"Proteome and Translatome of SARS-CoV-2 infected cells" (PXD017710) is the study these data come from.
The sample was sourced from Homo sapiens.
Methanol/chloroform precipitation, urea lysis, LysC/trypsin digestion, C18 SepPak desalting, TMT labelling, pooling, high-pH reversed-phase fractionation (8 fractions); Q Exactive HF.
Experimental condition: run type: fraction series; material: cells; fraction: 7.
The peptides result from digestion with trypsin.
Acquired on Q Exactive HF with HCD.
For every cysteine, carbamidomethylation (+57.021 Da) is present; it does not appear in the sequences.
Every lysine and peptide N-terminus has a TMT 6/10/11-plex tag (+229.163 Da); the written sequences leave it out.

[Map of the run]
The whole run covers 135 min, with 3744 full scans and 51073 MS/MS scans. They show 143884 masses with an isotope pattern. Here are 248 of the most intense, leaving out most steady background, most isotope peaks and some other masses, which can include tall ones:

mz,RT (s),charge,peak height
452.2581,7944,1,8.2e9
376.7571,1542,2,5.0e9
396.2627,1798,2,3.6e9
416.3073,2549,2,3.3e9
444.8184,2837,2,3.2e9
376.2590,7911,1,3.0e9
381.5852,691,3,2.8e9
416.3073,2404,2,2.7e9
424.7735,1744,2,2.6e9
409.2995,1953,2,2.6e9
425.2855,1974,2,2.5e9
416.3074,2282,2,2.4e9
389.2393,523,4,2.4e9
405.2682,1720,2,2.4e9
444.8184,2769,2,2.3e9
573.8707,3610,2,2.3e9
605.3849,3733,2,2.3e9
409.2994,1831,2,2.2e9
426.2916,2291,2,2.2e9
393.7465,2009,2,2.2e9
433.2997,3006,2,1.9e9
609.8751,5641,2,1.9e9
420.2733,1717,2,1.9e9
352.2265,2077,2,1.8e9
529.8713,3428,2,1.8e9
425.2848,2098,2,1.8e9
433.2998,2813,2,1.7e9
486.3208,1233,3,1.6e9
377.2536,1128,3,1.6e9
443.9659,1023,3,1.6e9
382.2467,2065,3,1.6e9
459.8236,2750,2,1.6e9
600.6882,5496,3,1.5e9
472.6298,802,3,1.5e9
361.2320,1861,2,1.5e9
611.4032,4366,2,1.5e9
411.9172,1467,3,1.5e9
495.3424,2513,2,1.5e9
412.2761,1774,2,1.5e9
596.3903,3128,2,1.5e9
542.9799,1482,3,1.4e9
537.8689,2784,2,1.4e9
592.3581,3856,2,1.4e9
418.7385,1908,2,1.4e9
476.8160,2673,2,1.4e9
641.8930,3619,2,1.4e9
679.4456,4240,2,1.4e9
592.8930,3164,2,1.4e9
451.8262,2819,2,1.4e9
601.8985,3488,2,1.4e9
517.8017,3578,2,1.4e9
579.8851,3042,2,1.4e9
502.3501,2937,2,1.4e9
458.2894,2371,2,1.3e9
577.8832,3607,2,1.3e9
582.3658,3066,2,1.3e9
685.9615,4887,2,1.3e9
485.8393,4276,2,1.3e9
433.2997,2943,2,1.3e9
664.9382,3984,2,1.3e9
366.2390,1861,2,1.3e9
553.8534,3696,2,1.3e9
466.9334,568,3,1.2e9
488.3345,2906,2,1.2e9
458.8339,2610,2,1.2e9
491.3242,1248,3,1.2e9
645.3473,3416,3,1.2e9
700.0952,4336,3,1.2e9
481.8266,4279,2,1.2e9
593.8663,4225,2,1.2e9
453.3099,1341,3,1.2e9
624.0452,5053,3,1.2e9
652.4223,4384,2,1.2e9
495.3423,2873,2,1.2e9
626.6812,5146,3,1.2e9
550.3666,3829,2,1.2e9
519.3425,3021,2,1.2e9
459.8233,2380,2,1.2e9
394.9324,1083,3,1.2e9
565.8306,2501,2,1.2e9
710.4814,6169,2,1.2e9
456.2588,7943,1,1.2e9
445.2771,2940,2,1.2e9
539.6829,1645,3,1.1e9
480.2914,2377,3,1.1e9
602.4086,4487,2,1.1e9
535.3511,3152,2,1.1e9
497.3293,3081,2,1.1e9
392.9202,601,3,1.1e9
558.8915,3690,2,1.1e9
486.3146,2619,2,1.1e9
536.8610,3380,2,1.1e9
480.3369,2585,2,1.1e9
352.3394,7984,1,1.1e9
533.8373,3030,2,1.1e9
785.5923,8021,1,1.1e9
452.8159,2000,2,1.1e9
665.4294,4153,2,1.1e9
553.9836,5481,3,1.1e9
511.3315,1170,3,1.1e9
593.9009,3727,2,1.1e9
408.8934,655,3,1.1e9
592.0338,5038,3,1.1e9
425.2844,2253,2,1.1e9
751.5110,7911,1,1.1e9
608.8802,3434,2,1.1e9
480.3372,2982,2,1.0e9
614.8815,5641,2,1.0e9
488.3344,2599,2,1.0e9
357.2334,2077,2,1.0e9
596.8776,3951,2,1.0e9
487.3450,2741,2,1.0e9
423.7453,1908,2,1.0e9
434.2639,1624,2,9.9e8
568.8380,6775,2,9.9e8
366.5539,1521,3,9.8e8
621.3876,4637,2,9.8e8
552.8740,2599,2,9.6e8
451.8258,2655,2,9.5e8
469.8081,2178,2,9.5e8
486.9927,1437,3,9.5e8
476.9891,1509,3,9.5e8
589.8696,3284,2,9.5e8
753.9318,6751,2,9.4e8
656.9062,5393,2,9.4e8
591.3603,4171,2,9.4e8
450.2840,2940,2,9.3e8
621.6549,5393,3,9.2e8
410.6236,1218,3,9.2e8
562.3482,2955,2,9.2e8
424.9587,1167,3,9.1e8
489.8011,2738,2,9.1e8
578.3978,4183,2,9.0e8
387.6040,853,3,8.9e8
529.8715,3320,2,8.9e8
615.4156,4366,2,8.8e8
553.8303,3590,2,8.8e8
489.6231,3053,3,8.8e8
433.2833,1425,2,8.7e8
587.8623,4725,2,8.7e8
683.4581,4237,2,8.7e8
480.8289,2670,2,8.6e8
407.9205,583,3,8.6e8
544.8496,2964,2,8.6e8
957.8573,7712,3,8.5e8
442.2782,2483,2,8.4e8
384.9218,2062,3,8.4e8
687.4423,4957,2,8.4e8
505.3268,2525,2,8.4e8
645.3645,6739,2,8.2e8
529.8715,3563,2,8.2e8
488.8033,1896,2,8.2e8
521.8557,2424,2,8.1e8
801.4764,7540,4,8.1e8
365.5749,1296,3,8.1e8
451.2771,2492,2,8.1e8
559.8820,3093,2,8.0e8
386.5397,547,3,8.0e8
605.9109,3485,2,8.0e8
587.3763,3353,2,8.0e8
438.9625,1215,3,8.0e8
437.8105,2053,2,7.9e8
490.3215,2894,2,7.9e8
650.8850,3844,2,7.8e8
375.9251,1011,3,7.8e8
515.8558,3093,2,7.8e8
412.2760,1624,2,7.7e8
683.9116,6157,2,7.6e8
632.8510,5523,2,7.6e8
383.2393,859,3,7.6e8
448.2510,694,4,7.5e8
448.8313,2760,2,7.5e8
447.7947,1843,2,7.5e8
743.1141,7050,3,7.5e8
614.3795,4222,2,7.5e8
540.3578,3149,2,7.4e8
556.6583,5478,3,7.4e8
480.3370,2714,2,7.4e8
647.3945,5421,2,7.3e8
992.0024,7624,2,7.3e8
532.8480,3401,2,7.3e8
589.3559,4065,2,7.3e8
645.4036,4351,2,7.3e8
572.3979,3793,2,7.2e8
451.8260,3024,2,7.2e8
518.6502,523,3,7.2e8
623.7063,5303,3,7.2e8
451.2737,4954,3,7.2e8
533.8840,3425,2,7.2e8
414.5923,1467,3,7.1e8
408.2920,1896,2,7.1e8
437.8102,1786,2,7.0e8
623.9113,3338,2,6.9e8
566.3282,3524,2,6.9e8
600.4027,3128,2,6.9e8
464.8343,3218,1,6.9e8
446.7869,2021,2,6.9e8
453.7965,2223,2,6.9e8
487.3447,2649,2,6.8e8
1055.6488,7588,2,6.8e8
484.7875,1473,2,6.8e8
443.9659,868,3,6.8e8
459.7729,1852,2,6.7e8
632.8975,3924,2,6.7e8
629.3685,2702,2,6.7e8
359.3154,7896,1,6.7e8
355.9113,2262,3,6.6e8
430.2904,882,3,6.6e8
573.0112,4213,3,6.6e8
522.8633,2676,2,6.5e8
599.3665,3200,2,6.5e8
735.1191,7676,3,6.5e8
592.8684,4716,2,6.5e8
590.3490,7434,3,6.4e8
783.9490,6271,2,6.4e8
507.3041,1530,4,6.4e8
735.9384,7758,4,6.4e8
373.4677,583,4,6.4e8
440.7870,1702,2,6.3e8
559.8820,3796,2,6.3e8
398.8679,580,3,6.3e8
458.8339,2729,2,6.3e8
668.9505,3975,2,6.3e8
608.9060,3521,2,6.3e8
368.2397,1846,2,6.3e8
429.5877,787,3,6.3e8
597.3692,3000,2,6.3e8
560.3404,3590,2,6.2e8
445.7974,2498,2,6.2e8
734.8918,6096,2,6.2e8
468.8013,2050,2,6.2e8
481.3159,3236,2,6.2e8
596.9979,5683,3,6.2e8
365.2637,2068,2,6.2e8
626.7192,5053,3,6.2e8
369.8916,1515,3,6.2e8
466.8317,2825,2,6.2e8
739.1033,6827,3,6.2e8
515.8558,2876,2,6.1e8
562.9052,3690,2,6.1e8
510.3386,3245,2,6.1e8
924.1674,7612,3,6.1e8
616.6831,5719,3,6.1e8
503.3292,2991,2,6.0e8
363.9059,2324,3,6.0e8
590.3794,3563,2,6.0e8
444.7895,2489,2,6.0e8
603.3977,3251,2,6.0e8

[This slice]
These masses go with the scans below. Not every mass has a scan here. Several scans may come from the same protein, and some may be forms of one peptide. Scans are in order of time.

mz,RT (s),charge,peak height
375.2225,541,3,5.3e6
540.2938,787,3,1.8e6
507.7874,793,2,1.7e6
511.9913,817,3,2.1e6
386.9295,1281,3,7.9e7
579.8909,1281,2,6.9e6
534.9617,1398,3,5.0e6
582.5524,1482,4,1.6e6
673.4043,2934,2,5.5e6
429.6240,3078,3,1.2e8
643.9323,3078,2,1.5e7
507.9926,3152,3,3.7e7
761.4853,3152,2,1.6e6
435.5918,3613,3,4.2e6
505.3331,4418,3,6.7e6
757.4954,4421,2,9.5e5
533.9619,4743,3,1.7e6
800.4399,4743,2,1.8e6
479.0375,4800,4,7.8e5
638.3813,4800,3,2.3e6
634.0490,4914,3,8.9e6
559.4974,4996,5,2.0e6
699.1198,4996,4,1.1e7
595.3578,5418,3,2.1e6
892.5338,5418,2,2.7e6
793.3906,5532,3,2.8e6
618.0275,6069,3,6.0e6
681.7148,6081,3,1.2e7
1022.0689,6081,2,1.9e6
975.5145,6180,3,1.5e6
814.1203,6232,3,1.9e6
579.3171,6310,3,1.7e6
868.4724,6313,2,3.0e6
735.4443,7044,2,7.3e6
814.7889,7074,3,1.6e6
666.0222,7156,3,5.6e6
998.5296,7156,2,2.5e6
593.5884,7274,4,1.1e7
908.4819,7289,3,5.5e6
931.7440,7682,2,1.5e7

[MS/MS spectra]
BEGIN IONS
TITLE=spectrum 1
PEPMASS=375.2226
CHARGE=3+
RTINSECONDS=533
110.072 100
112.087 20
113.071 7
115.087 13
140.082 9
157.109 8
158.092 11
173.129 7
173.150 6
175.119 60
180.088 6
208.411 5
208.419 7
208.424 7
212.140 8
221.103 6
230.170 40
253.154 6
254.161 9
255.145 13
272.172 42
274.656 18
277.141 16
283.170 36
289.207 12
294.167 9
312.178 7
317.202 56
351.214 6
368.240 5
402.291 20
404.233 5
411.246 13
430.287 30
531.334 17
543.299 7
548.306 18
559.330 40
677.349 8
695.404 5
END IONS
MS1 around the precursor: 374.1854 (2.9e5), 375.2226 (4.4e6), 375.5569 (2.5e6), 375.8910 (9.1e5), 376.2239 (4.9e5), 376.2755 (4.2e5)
Fragment annotation: Imm-H (110.07); Imm-R-NH3 (112.09); y1-H2O+ (157.11); y1-NH3+ (158.09); y1+ (175.12); tag ion (230.17); y2-H2O+ (254.16); y2-NH3+ (255.15); y2+ (272.17); y4-NH3++ (274.66); y4++ (283.17); a1+ (289.21); internal-HR (294.17); b1+ (317.20); a2+ (402.29); y6++ (404.23); y3-NH3+ (411.25); b2+ (430.29); a3+ (531.33); y4-NH3+ (548.31); b3+ (559.33); y5-NH3+ (677.35)
Best match: SLEHRPR 0.99

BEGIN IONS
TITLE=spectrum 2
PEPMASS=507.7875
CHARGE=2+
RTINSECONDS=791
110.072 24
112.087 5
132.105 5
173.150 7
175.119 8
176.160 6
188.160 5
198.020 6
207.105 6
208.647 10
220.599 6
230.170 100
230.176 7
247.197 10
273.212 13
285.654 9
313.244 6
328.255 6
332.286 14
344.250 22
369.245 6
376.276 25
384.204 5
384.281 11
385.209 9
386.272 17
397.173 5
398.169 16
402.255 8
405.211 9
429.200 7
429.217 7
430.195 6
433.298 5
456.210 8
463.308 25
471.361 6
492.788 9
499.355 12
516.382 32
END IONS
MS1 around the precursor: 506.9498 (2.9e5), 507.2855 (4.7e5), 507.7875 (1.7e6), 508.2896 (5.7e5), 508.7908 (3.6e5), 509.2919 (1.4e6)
Fragment annotation: no ion series assigned
Best match: no confident match

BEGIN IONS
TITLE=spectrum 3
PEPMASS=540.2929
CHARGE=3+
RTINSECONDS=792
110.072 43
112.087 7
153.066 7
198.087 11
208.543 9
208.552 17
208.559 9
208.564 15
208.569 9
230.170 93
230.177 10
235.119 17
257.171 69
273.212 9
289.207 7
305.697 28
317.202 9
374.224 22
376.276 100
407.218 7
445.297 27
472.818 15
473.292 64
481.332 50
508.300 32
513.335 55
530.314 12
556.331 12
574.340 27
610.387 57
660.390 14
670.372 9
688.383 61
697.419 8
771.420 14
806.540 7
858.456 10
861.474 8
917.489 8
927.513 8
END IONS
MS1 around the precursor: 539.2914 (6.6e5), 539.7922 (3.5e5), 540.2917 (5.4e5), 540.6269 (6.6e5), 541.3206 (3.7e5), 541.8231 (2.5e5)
Fragment annotation: Imm-H (110.07); tag ion (230.17); internal-PH (235.12); y2++ (257.17); a1+ (289.21); y3++ (305.70); b1+ (317.20); b2+ (374.22); y1+ (376.28); a3+ (445.30); b3+ (473.29); y2+ (513.34); b4-H2O+ (556.33); b4+ (574.34); y3+ (610.39); a5+ (660.39); b5-H2O+ (670.37); b5+ (688.38); y4+ (697.42); b6-CH4SO+ (771.42); b7-CH4SO+ (858.46)
Best match: SGVTNM(+15.99)SSPHK 0.99

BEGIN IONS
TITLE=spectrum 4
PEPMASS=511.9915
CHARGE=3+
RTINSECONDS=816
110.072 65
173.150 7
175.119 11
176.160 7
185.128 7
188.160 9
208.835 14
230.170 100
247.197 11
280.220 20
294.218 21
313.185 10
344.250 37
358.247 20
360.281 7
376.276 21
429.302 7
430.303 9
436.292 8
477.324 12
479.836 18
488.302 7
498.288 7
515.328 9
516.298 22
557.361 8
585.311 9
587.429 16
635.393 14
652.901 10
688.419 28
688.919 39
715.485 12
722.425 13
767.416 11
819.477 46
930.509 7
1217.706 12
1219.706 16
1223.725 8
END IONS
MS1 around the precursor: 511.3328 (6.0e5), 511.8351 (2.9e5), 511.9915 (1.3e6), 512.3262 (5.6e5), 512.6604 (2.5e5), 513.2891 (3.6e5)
Fragment annotation: tag ion (230.17); b1++ (294.22); b2++ (358.25); y1+ (376.28); y2+ (477.32); b1+ (587.43); y4+ (635.39); b2+ (715.49); y5+ (722.43); y6+ (819.48); y7-NH3+ (930.51)
Best match: KQPSGTTK 0.99

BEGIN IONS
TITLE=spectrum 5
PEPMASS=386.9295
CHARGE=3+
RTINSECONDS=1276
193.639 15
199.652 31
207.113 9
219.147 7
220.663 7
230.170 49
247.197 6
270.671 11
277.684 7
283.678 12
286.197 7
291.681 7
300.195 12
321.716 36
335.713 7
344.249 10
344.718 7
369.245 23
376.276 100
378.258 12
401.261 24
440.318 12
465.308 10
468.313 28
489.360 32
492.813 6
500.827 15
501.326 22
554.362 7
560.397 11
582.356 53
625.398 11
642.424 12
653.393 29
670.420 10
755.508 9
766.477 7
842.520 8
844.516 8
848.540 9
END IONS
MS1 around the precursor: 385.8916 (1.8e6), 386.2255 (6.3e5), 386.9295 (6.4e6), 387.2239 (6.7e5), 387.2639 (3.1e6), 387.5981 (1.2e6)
Fragment annotation: b1++ (193.64); tag ion (230.17); b4-NH3++ (291.68); b4++ (300.20); b5++ (335.71); y1+ (376.28); b2-NH3+ (468.31); y2+ (489.36); y3+ (560.40); b4-NH3+ (582.36); a5+ (642.42); b5-NH3+ (653.39); b5+ (670.42); b6-NH3+ (766.48)
Best match: RVGGALK 0.95

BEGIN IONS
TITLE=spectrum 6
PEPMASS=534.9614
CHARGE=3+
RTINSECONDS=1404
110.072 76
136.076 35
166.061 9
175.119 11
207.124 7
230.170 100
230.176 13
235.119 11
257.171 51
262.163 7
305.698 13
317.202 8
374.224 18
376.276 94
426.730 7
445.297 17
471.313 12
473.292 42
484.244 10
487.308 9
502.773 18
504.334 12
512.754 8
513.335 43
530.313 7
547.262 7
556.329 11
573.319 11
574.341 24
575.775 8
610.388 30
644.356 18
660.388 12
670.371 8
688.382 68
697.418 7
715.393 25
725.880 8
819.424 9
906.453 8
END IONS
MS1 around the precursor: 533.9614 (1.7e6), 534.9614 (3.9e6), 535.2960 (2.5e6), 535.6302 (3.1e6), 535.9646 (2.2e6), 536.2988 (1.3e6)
Relative to scan 3, the neutral mass is about 15.99 Da lighter. The peaks in common include that scan's b4+, b5+, y1+, y2+, y2++, y3+, y3++ and y4+.
Fragment annotation: Imm-H (110.07); internal-PH-CO (207.12); tag ion (230.17); internal-PH (235.12); y2++ (257.17); y3++ (305.70); b1+ (317.20); b2+ (374.22); y1+ (376.28); a3+ (445.30); b3+ (473.29); y2+ (513.34); b4-H2O+ (556.33); b4+ (574.34); y3+ (610.39); a5+ (660.39); b5-H2O+ (670.37); b5+ (688.38); y4+ (697.42); b6+ (819.42); b7+ (906.45)
Best match: SGVTNMSSPHK 0.99

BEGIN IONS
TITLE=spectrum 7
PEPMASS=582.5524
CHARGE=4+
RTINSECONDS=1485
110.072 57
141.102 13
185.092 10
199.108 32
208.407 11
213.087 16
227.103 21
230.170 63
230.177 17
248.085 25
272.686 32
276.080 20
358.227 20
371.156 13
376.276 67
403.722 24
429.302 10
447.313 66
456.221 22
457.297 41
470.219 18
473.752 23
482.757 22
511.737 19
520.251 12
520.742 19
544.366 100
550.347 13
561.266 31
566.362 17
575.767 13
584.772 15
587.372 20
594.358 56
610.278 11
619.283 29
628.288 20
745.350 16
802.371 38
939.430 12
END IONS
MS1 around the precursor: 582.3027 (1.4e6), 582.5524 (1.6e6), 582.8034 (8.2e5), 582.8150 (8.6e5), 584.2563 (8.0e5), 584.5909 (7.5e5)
Fragment annotation: Imm-H (110.07); internal-PS (185.09); internal-TP (199.11); internal-PE (227.10); tag ion (230.17); y3++ (272.69); y1+ (376.28); y2-H2O+ (429.30); y2+ (447.31); b7++ (470.22); b8-H2O++ (511.74); b8++ (520.74); y3+ (544.37); b3+ (561.27); b9-H2O++ (575.77); b9++ (584.77); b10-H2O++ (619.28); b10++ (628.29); b5+ (745.35); b6+ (802.37); b7+ (939.43)
Best match: GCNPSGHTQSVTTPEPAK at M+1 0.99

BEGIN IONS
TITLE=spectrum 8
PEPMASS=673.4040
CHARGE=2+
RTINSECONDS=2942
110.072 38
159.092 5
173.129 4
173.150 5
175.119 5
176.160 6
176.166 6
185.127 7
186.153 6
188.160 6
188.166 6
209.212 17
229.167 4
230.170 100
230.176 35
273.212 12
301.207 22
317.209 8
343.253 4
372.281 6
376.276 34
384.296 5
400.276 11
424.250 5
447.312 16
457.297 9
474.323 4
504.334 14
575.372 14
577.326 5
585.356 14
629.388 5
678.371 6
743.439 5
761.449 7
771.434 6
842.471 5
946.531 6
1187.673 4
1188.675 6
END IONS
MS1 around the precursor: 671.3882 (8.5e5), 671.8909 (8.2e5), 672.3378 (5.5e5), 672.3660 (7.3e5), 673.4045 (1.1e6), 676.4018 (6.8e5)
Fragment annotation: Imm-W (159.09); tag ion (230.17); a1+ (273.21); b1+ (301.21); a2+ (372.28); y1+ (376.28); b2+ (400.28); y2+ (447.31); b3+ (457.30); y3+ (504.33); y4+ (575.37); b4+ (585.36); a5+ (743.44); y5+ (761.45); b5+ (771.43); b6+ (842.47); y7+ (946.53)
Best match: AVGQWAGAK 0.99

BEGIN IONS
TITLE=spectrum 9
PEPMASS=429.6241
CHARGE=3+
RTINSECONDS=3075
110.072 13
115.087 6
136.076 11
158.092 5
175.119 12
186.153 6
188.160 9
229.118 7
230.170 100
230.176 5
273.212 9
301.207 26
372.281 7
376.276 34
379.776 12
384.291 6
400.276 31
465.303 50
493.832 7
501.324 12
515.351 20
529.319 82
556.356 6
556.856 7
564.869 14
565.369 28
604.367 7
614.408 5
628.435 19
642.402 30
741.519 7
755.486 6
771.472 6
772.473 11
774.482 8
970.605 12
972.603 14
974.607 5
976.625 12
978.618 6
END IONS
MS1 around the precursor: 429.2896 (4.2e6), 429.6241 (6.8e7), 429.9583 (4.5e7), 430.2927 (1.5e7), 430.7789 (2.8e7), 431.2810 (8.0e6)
Fragment annotation: internal-VE (229.12); tag ion (230.17); a1+ (273.21); b1+ (301.21); a2+ (372.28); y1+ (376.28); y4++ (379.78); b2+ (400.28); y6++ (493.83); a3+ (501.32); y2-NH3+ (515.35); b3+ (529.32); a4+ (614.41); y3-NH3+ (628.44); b4+ (642.40); y4-NH3+ (741.52); b5+ (755.49)
Best match: AVELLRK 0.70; AVEIIRK 0.30
These differ only by I and L, which have the same mass.

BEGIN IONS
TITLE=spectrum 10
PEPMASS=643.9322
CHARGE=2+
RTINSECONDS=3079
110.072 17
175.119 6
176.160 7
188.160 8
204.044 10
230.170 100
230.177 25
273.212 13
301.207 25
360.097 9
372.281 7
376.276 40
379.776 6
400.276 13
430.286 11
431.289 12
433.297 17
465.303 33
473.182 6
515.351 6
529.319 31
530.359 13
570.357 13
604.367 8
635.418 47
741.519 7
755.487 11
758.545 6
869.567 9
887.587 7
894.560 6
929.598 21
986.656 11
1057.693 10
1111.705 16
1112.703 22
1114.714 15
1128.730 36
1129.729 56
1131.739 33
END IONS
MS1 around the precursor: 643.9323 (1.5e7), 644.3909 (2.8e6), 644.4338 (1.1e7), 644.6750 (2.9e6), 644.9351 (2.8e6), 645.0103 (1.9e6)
Fragment annotation: tag ion (230.17); a1+ (273.21); b1+ (301.21); a2+ (372.28); y1+ (376.28); y4++ (379.78); b2+ (400.28); y2-NH3+ (515.35); b3+ (529.32); precursor-NH3++ (635.42); y4-NH3+ (741.52); b5+ (755.49); y4+ (758.55); y5+ (887.59); b6-NH3+ (894.56); y6+ (986.66)
Best match: AVELLRK 0.70; AVEIIRK 0.30
These differ only by I and L, which have the same mass.

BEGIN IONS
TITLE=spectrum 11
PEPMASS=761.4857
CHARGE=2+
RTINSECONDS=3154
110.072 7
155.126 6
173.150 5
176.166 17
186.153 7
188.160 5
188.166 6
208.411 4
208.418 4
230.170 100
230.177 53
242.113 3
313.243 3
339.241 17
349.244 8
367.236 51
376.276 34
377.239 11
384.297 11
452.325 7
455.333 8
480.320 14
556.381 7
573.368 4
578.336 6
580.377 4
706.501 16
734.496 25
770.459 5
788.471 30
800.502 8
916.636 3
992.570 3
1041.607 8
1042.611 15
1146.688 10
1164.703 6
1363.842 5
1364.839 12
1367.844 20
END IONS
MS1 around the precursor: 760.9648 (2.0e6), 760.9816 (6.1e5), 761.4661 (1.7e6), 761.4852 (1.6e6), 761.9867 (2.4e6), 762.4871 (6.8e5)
Fragment annotation: tag ion (230.17); a1+ (349.24); y1+ (376.28); b1+ (377.24); y6++ (573.37); y3+ (578.34); a2+ (706.50); b2+ (734.50); y5-H2O+ (770.46); y5+ (788.47); b6+ (1146.69)
Best match: FKPLSDK 0.95

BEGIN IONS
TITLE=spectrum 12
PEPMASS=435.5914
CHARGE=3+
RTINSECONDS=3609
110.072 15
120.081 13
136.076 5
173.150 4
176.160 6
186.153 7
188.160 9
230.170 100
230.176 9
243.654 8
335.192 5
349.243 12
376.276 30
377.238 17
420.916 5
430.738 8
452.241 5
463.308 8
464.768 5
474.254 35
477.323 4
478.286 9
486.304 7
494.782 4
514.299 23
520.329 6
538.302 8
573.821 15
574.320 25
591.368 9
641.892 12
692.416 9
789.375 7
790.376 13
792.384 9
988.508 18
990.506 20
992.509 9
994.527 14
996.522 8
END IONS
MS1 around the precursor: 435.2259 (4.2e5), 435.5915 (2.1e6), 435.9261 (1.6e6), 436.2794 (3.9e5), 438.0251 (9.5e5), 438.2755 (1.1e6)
Fragment annotation: tag ion (230.17); y1+ (376.28); y2+ (463.31); y3+ (591.37)
Best match: VQQEQSK 0.90

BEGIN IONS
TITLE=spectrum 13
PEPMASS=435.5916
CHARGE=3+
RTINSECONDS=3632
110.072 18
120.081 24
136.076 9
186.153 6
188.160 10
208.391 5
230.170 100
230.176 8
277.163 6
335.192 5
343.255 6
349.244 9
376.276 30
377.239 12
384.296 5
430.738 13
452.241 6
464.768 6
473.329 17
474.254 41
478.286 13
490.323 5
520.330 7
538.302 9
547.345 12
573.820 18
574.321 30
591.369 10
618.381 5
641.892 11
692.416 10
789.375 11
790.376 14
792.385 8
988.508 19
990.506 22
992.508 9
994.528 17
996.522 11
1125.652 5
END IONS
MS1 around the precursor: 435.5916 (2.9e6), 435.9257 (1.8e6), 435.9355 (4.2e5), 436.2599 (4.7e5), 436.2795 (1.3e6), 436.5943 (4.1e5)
Fragment annotation: tag ion (230.17); y1+ (376.28); y3+ (591.37)
Best match: VQQEQSK 0.50; something else 0.50

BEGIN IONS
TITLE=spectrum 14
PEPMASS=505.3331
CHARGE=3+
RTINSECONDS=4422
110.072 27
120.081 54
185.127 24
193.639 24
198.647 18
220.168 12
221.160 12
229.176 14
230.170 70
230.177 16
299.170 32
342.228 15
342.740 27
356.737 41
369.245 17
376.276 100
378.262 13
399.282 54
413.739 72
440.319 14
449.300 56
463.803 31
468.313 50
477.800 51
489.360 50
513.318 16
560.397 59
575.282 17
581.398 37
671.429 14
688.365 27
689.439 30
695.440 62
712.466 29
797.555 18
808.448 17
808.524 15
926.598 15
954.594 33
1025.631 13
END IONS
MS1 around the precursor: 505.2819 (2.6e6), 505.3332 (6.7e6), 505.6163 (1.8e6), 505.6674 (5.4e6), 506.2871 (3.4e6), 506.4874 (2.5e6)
Fragment annotation: internal-AL (185.13); b1++ (193.64); tag ion (230.17); b4++ (356.74); y1+ (376.28); b2-NH3+ (468.31); b6++ (477.80); y2+ (489.36); b7++ (513.32); y3+ (560.40); b3-NH3+ (581.40); y4-H2O+ (671.43); y4+ (689.44); b4-NH3+ (695.44); b4+ (712.47); b5-NH3+ (808.52); a6+ (926.60); b6+ (954.59); b7+ (1025.63)
Best match: RVLNLEALK 0.99

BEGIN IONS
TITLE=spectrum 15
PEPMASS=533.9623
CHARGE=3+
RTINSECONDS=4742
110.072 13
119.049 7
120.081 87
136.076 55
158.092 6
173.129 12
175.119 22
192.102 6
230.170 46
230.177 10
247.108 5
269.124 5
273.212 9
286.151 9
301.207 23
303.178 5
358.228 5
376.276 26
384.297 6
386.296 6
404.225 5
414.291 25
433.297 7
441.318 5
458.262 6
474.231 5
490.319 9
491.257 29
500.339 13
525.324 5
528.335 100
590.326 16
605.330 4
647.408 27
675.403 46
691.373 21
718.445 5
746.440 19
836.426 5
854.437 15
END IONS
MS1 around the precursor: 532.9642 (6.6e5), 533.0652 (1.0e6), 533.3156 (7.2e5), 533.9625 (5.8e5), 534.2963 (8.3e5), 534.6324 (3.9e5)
Fragment annotation: Imm-F (120.08); Imm-Y (136.08); y1-NH3+ (158.09); y1+ (175.12); tag ion (230.17); a1+ (273.21); y2-NH3+ (286.15); b1+ (301.21); y2+ (303.18); a2+ (386.30); y3+ (404.23); b2+ (414.29); y4-NH3+ (474.23); y4+ (491.26); a3+ (500.34); b3+ (528.34); y5+ (590.33); a4+ (647.41); b4+ (675.40); y6+ (691.37); a5+ (718.45); b5+ (746.44); y7-H2O+ (836.43); y7+ (854.44)
Best match: ALNFAYTVSTQR 0.99

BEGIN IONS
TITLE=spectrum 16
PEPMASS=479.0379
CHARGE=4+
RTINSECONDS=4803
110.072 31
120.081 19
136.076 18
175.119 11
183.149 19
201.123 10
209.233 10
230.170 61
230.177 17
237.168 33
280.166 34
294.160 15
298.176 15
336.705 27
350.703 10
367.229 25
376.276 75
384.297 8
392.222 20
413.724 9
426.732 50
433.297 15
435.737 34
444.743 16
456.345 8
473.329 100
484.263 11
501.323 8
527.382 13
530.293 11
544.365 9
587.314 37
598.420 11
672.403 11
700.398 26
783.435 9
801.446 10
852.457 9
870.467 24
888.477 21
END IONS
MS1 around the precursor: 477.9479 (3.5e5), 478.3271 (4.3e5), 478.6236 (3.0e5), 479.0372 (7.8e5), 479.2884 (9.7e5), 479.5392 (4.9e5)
Fragment annotation: Imm-H (110.07); Imm-Y (136.08); internal-IS (201.12); tag ion (230.17); y2++ (237.17); internal-SPI-H2O (280.17); b3++ (294.16); internal-SPI (298.18); b4++ (350.70); b1+ (367.23); y1+ (376.28); b5-H2O++ (392.22); b6-H2O++ (435.74); b6++ (444.74); y2+ (473.33); b7-H2O++ (484.26); b2+ (530.29); y3+ (544.37); b3+ (587.31); a4+ (672.40); b4+ (700.40); b5-H2O+ (783.44); b5+ (801.45); b6-H2O+ (870.47); b6+ (888.48)
Best match: HYGITSPISLAAPK 0.99

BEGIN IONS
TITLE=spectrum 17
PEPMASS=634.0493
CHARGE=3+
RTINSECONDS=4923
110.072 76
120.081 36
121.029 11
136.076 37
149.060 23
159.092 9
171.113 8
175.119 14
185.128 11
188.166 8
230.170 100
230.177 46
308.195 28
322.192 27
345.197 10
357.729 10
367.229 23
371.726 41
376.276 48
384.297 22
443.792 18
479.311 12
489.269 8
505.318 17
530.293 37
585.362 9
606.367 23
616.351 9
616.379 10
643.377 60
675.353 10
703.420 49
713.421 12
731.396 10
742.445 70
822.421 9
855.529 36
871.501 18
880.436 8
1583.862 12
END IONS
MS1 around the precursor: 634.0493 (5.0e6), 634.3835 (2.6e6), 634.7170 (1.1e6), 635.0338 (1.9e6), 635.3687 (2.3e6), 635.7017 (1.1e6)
Fragment annotation: Imm-H (110.07); Imm-Y (136.08); internal-LA (185.13); tag ion (230.17); b3++ (322.19); b1+ (367.23); b4++ (371.73); y1+ (376.28); y2+ (505.32); b2+ (530.29); y3+ (606.37); b3+ (643.38); y4+ (703.42); b4+ (742.45); b5+ (855.53)
Best match: HYIVLLASAPTEK 0.99

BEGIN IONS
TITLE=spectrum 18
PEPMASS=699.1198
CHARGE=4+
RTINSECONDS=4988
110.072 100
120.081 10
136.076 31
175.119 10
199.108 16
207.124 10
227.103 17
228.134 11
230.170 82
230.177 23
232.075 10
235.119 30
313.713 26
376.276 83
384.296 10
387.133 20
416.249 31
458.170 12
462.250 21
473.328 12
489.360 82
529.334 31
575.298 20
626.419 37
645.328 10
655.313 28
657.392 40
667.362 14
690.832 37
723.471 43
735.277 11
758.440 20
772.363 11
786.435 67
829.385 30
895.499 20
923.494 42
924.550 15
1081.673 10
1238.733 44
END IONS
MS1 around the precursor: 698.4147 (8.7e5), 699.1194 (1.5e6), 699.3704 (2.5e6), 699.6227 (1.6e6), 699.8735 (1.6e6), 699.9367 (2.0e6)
Fragment annotation: Imm-H (110.07); Imm-Y (136.08); internal-PE-CO (199.11); internal-HP-CO (207.12); internal-PE (227.10); internal-NL (228.13); tag ion (230.17); internal-CA (232.08); internal-HP (235.12); y3++ (313.71); y1+ (376.28); internal-PEC (387.13); b1+ (416.25); internal-PECA (458.17); b5++ (462.25); y2+ (489.36); b2+ (529.33); b7++ (575.30); y3+ (626.42); b8++ (655.31); b3+ (657.39); b9++ (690.83); y4+ (723.47); internal-PECAYN (735.28); a4+ (758.44); b10++ (772.36); b4+ (786.44); b11++ (829.39); a5+ (895.50); b5+ (923.49); y6+ (924.55)
Best match: WIQEHPECAYNLVNSPHLK 0.99

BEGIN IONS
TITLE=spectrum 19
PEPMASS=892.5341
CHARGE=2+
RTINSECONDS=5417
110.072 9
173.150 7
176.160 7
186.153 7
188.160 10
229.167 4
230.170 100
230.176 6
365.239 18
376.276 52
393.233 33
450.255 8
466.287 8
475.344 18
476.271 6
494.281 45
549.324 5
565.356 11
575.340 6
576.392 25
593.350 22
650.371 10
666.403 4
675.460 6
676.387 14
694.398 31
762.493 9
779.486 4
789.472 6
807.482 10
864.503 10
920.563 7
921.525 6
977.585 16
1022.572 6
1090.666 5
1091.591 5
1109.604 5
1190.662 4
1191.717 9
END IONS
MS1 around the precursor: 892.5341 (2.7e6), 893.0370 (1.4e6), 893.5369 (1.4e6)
Fragment annotation: tag ion (230.17); a1+ (365.24); y1+ (376.28); b1+ (393.23); a2+ (466.29); y2+ (475.34); b2-H2O+ (476.27); b2+ (494.28); a3+ (565.36); b3-H2O+ (575.34); y3+ (576.39); b3+ (593.35); a4+ (666.40); y4+ (675.46); b4-H2O+ (676.39); b4+ (694.40); y5+ (762.49); a5+ (779.49); b5-H2O+ (789.47); b5+ (807.48); b6+ (864.50); y7+ (920.56); b7+ (921.53); y8+ (977.59); b8+ (1022.57); y9+ (1090.67); b9-H2O+ (1091.59); b9+ (1109.60); b10-H2O+ (1190.66); y10+ (1191.72)
Best match: YTVTLGGTSVTVK 0.99

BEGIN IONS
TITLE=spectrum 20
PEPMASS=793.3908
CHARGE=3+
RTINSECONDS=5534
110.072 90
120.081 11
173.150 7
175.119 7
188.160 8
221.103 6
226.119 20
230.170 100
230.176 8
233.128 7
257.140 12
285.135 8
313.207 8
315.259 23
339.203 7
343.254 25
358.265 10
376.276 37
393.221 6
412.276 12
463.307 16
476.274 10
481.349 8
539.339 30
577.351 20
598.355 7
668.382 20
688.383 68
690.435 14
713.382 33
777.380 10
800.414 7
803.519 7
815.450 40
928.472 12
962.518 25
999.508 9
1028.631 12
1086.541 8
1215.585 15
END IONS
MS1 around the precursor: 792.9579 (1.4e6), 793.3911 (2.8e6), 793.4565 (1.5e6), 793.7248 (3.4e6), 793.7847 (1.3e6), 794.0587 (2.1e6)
Fragment annotation: Imm-H (110.07); Imm-F (120.08); tag ion (230.17); y1-H2O+ (358.27); y1+ (376.28); b2-CH4SO+ (412.28); b2+ (476.27); y2+ (539.34); b3-CH4SO+ (598.36); y3+ (668.38); b4-CH4SO+ (713.38); b4+ (777.38); b5-CH4SO+ (800.41); y4+ (815.45); b6-CH4SO+ (928.47); y5+ (962.52); b7-CH4SO+ (999.51); b8-CH4SO+ (1086.54); b9-CH4SO+ (1215.59)
Best match: M(+15.99)VWDSQASEHFFEYK 0.99

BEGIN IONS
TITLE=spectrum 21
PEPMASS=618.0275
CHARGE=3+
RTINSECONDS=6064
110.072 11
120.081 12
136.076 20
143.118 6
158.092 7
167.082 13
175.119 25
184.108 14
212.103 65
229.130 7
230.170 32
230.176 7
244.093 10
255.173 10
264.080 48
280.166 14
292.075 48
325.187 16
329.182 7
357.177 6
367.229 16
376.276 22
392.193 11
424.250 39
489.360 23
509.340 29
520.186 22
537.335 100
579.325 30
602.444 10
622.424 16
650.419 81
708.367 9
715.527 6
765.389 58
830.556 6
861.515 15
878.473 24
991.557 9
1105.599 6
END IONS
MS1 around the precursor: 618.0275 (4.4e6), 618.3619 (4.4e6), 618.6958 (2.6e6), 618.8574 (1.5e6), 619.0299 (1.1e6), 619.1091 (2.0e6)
Fragment annotation: Imm-H (110.07); Imm-Y (136.08); y1-NH3+ (158.09); y1+ (175.12); internal-PN-CO (184.11); internal-PN (212.10); y2-NH3+ (229.13); tag ion (230.17); internal-GEG (244.09); internal-IPN (325.19); internal-LGEG (357.18); b1+ (367.23); y3-NH3+ (392.19); b2+ (424.25); a3+ (509.34); b3+ (537.34); y5+ (579.33); a4+ (622.42); b4+ (650.42); y6+ (708.37); y7+ (765.39); b6+ (861.52); y8+ (878.47); y9+ (991.56); y10+ (1105.60)
Best match: HGLIPNLLGEGIYAR 0.99

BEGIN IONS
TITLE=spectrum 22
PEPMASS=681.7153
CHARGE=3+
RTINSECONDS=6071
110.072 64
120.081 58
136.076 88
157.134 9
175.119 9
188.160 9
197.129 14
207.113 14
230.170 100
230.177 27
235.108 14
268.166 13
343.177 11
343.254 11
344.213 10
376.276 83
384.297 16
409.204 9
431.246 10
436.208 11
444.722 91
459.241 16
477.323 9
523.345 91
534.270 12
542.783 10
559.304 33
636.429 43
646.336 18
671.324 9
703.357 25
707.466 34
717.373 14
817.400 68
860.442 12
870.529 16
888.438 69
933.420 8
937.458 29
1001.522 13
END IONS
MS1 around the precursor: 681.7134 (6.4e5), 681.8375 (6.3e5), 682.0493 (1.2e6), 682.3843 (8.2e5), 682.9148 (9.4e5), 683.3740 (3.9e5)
Fragment annotation: Imm-F (120.08); Imm-Y (136.08); internal-AY-CO (207.11); tag ion (230.17); internal-AY (235.11); b1+ (344.21); y1+ (376.28); b2+ (431.25); y2+ (523.35); b3+ (559.30); y3+ (636.43); b4+ (646.34); b5+ (703.36); y4+ (707.47); b6+ (817.40); a7+ (860.44); y5+ (870.53); b7+ (888.44); b8+ (1001.52)
Best match: NSQSGNALTAYALFK 0.99

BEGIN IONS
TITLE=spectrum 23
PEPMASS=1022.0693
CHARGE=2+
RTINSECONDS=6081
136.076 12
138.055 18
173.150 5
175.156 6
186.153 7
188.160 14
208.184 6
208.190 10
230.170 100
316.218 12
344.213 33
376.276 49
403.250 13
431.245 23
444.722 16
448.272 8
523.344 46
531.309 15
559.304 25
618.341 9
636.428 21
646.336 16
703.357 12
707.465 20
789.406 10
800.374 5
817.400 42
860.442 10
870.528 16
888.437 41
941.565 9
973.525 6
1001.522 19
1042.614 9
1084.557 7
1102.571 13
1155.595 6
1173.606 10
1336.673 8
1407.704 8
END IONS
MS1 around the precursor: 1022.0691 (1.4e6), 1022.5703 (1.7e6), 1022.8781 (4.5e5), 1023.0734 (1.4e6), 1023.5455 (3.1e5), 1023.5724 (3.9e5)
The same neutral mass as scan 22, in a different charge state and at about the same time. Recurring here: that scan's b6+, b7+, b8+, y1+, y2+, y3+, y4+ and y5+.
Fragment annotation: Imm-Y (136.08); tag ion (230.17); a1+ (316.22); b1+ (344.21); y1+ (376.28); a2+ (403.25); b2+ (431.25); y2+ (523.34); a3+ (531.31); b3+ (559.30); a4+ (618.34); y3+ (636.43); b4+ (646.34); b5+ (703.36); y4+ (707.47); a6+ (789.41); b6-NH3+ (800.37); b6+ (817.40); a7+ (860.44); y5+ (870.53); b7+ (888.44); y6+ (941.57); a8+ (973.53); b8+ (1001.52); y7+ (1042.61); b9-H2O+ (1084.56); b9+ (1102.57); b10-H2O+ (1155.60); b10+ (1173.61); b11+ (1336.67); b12+ (1407.70)
Best match: NSQSGNALTAYALFK 0.99

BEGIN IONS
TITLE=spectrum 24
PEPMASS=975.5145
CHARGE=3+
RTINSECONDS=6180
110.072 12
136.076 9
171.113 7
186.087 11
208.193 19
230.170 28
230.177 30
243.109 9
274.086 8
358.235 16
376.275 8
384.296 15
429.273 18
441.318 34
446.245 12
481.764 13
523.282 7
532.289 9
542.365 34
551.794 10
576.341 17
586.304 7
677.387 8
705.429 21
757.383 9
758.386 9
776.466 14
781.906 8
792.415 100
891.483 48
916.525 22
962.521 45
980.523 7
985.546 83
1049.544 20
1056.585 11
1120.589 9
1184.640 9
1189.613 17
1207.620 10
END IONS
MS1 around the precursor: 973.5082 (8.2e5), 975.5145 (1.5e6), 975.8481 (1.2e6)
Fragment annotation: Imm-H (110.07); Imm-Y (136.08); tag ion (230.17); y1+ (376.28); b9-H2O++ (586.30); b5+ (757.38); y11-NH3++ (758.39); b9+ (1189.61)
Best match: HFAGDVLGYVTPWNSHGYDVTK at M+3 0.55; something else 0.45

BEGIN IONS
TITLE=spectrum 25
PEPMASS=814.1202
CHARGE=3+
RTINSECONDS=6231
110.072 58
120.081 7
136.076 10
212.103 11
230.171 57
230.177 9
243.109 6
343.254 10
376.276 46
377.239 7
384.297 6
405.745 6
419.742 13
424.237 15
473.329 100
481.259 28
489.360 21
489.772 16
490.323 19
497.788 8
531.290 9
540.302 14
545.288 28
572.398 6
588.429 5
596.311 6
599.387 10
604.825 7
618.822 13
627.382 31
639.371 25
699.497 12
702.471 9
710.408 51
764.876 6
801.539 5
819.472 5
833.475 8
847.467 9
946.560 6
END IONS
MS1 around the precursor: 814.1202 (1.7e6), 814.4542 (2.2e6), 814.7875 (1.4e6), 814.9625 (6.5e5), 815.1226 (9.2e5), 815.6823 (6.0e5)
Fragment annotation: Imm-H (110.07); Imm-F (120.08); Imm-Y (136.08); tag ion (230.17); internal-NQ (243.11); y1+ (376.28); b1+ (377.24); b5++ (424.24); y2+ (473.33); b6++ (481.26); b2+ (540.30); b7++ (545.29); y3+ (572.40); b8++ (618.82); b3+ (639.37); b4+ (710.41); b10++ (764.88); a5+ (819.47); b5+ (847.47)
Best match: FYVAHNQFYEQVLVPK 0.99

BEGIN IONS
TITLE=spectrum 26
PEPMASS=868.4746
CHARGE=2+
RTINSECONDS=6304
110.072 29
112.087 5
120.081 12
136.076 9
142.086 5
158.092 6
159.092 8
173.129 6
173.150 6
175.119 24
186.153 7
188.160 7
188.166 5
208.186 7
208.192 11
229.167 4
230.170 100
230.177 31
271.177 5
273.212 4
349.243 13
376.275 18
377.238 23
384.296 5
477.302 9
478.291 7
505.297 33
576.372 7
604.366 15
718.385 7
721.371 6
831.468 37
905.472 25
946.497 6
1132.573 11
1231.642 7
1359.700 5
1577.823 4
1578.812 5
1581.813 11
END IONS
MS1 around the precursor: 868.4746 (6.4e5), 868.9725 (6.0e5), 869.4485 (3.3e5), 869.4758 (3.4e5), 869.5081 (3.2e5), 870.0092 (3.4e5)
Fragment annotation: Imm-R-NH3 (112.09); Imm-F (120.08); y1-NH3+ (158.09); Imm-W (159.09); y1+ (175.12); tag ion (230.17); y2-NH3+ (271.18); a1+ (349.24); b1+ (377.24); a2+ (477.30); b2+ (505.30); a3+ (576.37); b3+ (604.37); y7+ (718.39); y8+ (831.47); b5+ (905.47); y9+ (946.50); y10+ (1132.57); y11+ (1231.64); y12+ (1359.70)
Best match: FQVWDLGGQTSIR 0.99

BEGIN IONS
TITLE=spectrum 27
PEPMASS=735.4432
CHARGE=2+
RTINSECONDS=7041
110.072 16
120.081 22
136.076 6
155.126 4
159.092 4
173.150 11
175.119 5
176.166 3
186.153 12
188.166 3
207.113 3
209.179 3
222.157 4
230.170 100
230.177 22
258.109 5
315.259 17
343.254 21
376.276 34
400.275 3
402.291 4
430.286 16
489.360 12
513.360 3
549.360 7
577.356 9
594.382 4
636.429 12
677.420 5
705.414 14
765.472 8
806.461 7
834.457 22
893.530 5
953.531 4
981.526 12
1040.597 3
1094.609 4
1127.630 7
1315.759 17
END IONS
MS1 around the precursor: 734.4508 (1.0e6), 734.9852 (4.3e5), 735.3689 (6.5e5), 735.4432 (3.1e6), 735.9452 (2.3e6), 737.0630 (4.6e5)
Fragment annotation: Imm-F (120.08); tag ion (230.17); internal-QE (258.11); a1+ (315.26); b1+ (343.25); y1+ (376.28); a2+ (402.29); b2+ (430.29); y2+ (489.36); a3+ (549.36); b3+ (577.36); y3+ (636.43); a4+ (677.42); b4+ (705.41); y4+ (765.47); a5+ (806.46); b5+ (834.46); y5+ (893.53); a6+ (953.53); b6+ (981.53); y6+ (1040.60); b7+ (1094.61); y7+ (1127.63)
Best match: LSFQEFLK 0.99

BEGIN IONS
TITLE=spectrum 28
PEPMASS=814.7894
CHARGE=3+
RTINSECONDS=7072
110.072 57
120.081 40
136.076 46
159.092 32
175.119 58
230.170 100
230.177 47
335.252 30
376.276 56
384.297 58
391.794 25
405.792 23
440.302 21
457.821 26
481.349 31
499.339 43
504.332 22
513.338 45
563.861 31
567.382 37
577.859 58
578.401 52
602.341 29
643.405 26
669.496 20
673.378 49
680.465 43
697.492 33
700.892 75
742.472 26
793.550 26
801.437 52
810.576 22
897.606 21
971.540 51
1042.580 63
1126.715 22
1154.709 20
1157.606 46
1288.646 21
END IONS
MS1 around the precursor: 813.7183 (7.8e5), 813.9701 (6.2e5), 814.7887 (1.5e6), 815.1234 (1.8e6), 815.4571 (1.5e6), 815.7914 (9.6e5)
Fragment annotation: Imm-W (159.09); y1+ (175.12); tag ion (230.17); b5++ (405.79); b6-H2O++ (440.30); b7-H2O++ (504.33); b7++ (513.34); b3-NH3+ (567.38); b8++ (577.86); y4+ (602.34); a4+ (669.50); y5+ (673.38); b4-NH3+ (680.47); b4+ (697.49); b10++ (700.89); b5-NH3+ (793.55); y6+ (801.44); b5+ (810.58); b6+ (897.61); y8+ (971.54); y9+ (1042.58); a8+ (1126.72); b8+ (1154.71); y10+ (1157.61); y11+ (1288.65)
Best match: RVVLLSQEMDAGLQAWQLR 0.99

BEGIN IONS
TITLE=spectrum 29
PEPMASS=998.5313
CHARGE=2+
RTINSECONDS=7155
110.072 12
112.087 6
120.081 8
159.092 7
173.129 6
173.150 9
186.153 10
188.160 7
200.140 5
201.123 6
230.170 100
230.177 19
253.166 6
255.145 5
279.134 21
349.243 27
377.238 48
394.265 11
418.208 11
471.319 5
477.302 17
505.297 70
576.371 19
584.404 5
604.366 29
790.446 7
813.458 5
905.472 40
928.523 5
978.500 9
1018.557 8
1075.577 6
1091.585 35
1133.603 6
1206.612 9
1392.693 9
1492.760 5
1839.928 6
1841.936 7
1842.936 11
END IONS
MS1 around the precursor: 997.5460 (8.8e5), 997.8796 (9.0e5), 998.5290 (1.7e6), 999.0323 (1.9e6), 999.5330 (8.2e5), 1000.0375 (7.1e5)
Compared with scan 26, the neutral mass is about 260.11 Da heavier. The peaks in common include scan 26's b1+, b2+, b3+ and b5+. Moved by the same mass: that scan's y7+ to 978.50 (y9+ here), y8+ to 1091.59 (y10+ here), y9+ to 1206.61 (y11+ here), y10+ to 1392.69 (y12+ here).
Fragment annotation: Imm-R-NH3 (112.09); Imm-F (120.08); Imm-W (159.09); internal-SI-CO (173.13); internal-SI (201.12); tag ion (230.17); y2+ (279.13); a1+ (349.24); b1+ (377.24); y3-NH3+ (418.21); a2+ (477.30); b2+ (505.30); a3+ (576.37); b3+ (604.37); b4+ (790.45); b5+ (905.47); y9+ (978.50); b6+ (1018.56); b7+ (1075.58); y10+ (1091.59); y11+ (1206.61); y12+ (1392.69)
Best match: FQVWDLGGQTSIRPY 0.99

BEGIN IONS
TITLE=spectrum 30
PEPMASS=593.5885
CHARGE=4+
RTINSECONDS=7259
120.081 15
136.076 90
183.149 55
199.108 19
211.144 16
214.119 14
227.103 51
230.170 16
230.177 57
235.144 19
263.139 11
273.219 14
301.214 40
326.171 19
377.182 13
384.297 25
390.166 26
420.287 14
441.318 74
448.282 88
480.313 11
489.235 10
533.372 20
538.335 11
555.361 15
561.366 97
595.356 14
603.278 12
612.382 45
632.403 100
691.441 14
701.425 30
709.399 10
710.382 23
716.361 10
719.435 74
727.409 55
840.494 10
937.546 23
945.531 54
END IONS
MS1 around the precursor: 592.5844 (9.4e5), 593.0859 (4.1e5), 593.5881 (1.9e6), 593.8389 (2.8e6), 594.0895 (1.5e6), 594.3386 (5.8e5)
Fragment annotation: no ion series assigned
Best match: no peptide assigned

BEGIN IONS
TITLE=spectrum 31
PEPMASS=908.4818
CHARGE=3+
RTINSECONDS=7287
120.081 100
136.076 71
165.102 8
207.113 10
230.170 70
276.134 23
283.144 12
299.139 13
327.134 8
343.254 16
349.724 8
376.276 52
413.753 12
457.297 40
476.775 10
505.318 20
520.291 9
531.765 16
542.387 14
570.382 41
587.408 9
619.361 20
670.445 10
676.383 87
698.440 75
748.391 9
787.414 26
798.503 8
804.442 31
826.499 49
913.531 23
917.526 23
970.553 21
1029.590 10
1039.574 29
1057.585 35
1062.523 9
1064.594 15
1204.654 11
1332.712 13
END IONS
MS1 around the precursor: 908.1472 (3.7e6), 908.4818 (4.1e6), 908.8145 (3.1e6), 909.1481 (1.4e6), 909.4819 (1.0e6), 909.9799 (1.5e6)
Fragment annotation: Imm-F (120.08); Imm-Y (136.08); tag ion (230.17); internal-FQ (276.13); internal-YY-CO (299.14); internal-YY (327.13); b1+ (343.25); y1+ (376.28); b2+ (457.30); y2+ (505.32); a3+ (542.39); b3+ (570.38); y3+ (619.36); a4+ (670.45); y4+ (676.38); b4+ (698.44); y5-NH3+ (787.41); a5+ (798.50); y5+ (804.44); b5+ (826.50); b6+ (913.53); y6+ (917.53); b7+ (970.55); a8+ (1029.59); b8-H2O+ (1039.57); b8+ (1057.59); y7+ (1064.59); b9+ (1204.65); b10+ (1332.71)
Best match: LNLQQSGSFQYYFLQGNEK at M+1 0.99

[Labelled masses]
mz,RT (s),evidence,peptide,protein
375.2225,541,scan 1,SLEHRPR,BUB1B
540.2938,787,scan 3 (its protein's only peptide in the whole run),SGVTNM(+15.99)SSPHK,TBC1D13 (rests on one peptide)
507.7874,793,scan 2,no label,-
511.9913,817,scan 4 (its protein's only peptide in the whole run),KQPSGTTK,UHRF2 (rests on one peptide)
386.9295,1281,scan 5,RVGGALK,BUB1B
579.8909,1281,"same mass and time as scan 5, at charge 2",RVGGALK,BUB1B
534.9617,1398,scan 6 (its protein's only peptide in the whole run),SGVTNMSSPHK,TBC1D13 (rests on one peptide)
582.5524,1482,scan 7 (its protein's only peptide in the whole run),GCNPSGHTQSVTTPEPAK at M+1,BCAS1 (rests on one peptide)
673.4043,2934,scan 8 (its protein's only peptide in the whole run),AVGQWAGAK,GHDC (rests on one peptide)
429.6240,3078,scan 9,AVELLRK (I or L uncertain),PSMB2 (or a close relative)
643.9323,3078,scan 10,AVELLRK (I or L uncertain),PSMB2 (or a close relative)
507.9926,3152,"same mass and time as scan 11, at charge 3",FKPLSDK,RFC4
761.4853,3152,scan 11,FKPLSDK,RFC4
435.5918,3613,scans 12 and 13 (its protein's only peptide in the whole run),VQQEQSK,RABEP2 (rests on one peptide)
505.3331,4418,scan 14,RVLNLEALK,DENND10 (or a close relative)
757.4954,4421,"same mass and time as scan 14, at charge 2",RVLNLEALK,DENND10 (or a close relative)
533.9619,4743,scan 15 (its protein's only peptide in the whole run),ALNFAYTVSTQR,MCM3AP (rests on one peptide)
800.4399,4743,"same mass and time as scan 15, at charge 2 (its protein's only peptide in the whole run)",ALNFAYTVSTQR,MCM3AP (rests on one peptide)
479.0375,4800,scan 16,HYGITSPISLAAPK,PAPOLA
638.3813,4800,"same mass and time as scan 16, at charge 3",HYGITSPISLAAPK,PAPOLA
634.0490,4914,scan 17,HYIVLLASAPTEK,PAPOLA
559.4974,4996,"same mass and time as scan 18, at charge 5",WIQEHPECAYNLVNSPHLK,AGL
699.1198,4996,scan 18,WIQEHPECAYNLVNSPHLK,AGL
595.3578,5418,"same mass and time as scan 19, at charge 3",YTVTLGGTSVTVK,FAM210A
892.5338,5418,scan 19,YTVTLGGTSVTVK,FAM210A
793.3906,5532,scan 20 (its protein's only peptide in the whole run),M(+15.99)VWDSQASEHFFEYK,CHID1 (rests on one peptide)
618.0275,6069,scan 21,HGLIPNLLGEGIYAR,AGL
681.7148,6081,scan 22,NSQSGNALTAYALFK,FAM210A
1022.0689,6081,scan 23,NSQSGNALTAYALFK,FAM210A
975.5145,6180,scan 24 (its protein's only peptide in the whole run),HFAGDVLGYVTPWNSHGYDVTK at M+3 (uncertain),"CHID1, if the peptide is right (rests on one peptide)"
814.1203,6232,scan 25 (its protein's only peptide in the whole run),FYVAHNQFYEQVLVPK,CDKAL1 (rests on one peptide)
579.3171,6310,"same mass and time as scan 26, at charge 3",FQVWDLGGQTSIR,ARL1
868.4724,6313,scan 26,FQVWDLGGQTSIR,ARL1
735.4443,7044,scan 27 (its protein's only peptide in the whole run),LSFQEFLK,FSTL1 (rests on one peptide)
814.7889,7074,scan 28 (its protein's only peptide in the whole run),RVVLLSQEMDAGLQAWQLR,MRPL52 (rests on one peptide)
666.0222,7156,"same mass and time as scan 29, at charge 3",FQVWDLGGQTSIRPY,ARL1
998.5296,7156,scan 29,FQVWDLGGQTSIRPY,ARL1
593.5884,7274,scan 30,no label,-
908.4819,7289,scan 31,LNLQQSGSFQYYFLQGNEK at M+1,AGL
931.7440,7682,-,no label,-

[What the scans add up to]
- Scans 1 and 5: 2 peptides of Mitotic checkpoint serine/threonine-protein kinase BUB1 beta (BUB1B, O60566). These scans cover residues 244-250 and 318-324 of its 1050 residues.
- Scans 16 and 17: 2 peptides of Poly(A) polymerase alpha (PAPOLA, P51003). These scans cover residues 19-32 and 373-385 of its 745 residues.
- Scans 18, 21 and 31: 3 peptides of Glycogen debranching enzyme (AGL, P35573). These scans cover residues 83-101, 227-245 and 1133-1147 of its 1532 residues.
- Scans 19, 22 and 23: 2 peptides of Protein FAM210A (FAM210A, Q96ND0). These scans cover residues 181-195 and 202-214 of its 272 residues.
- Scans 26 and 29: 2 peptides of ADP-ribosylation factor-like protein 1 (ARL1, P40616). These scans cover residues 63-77 of its 181 residues.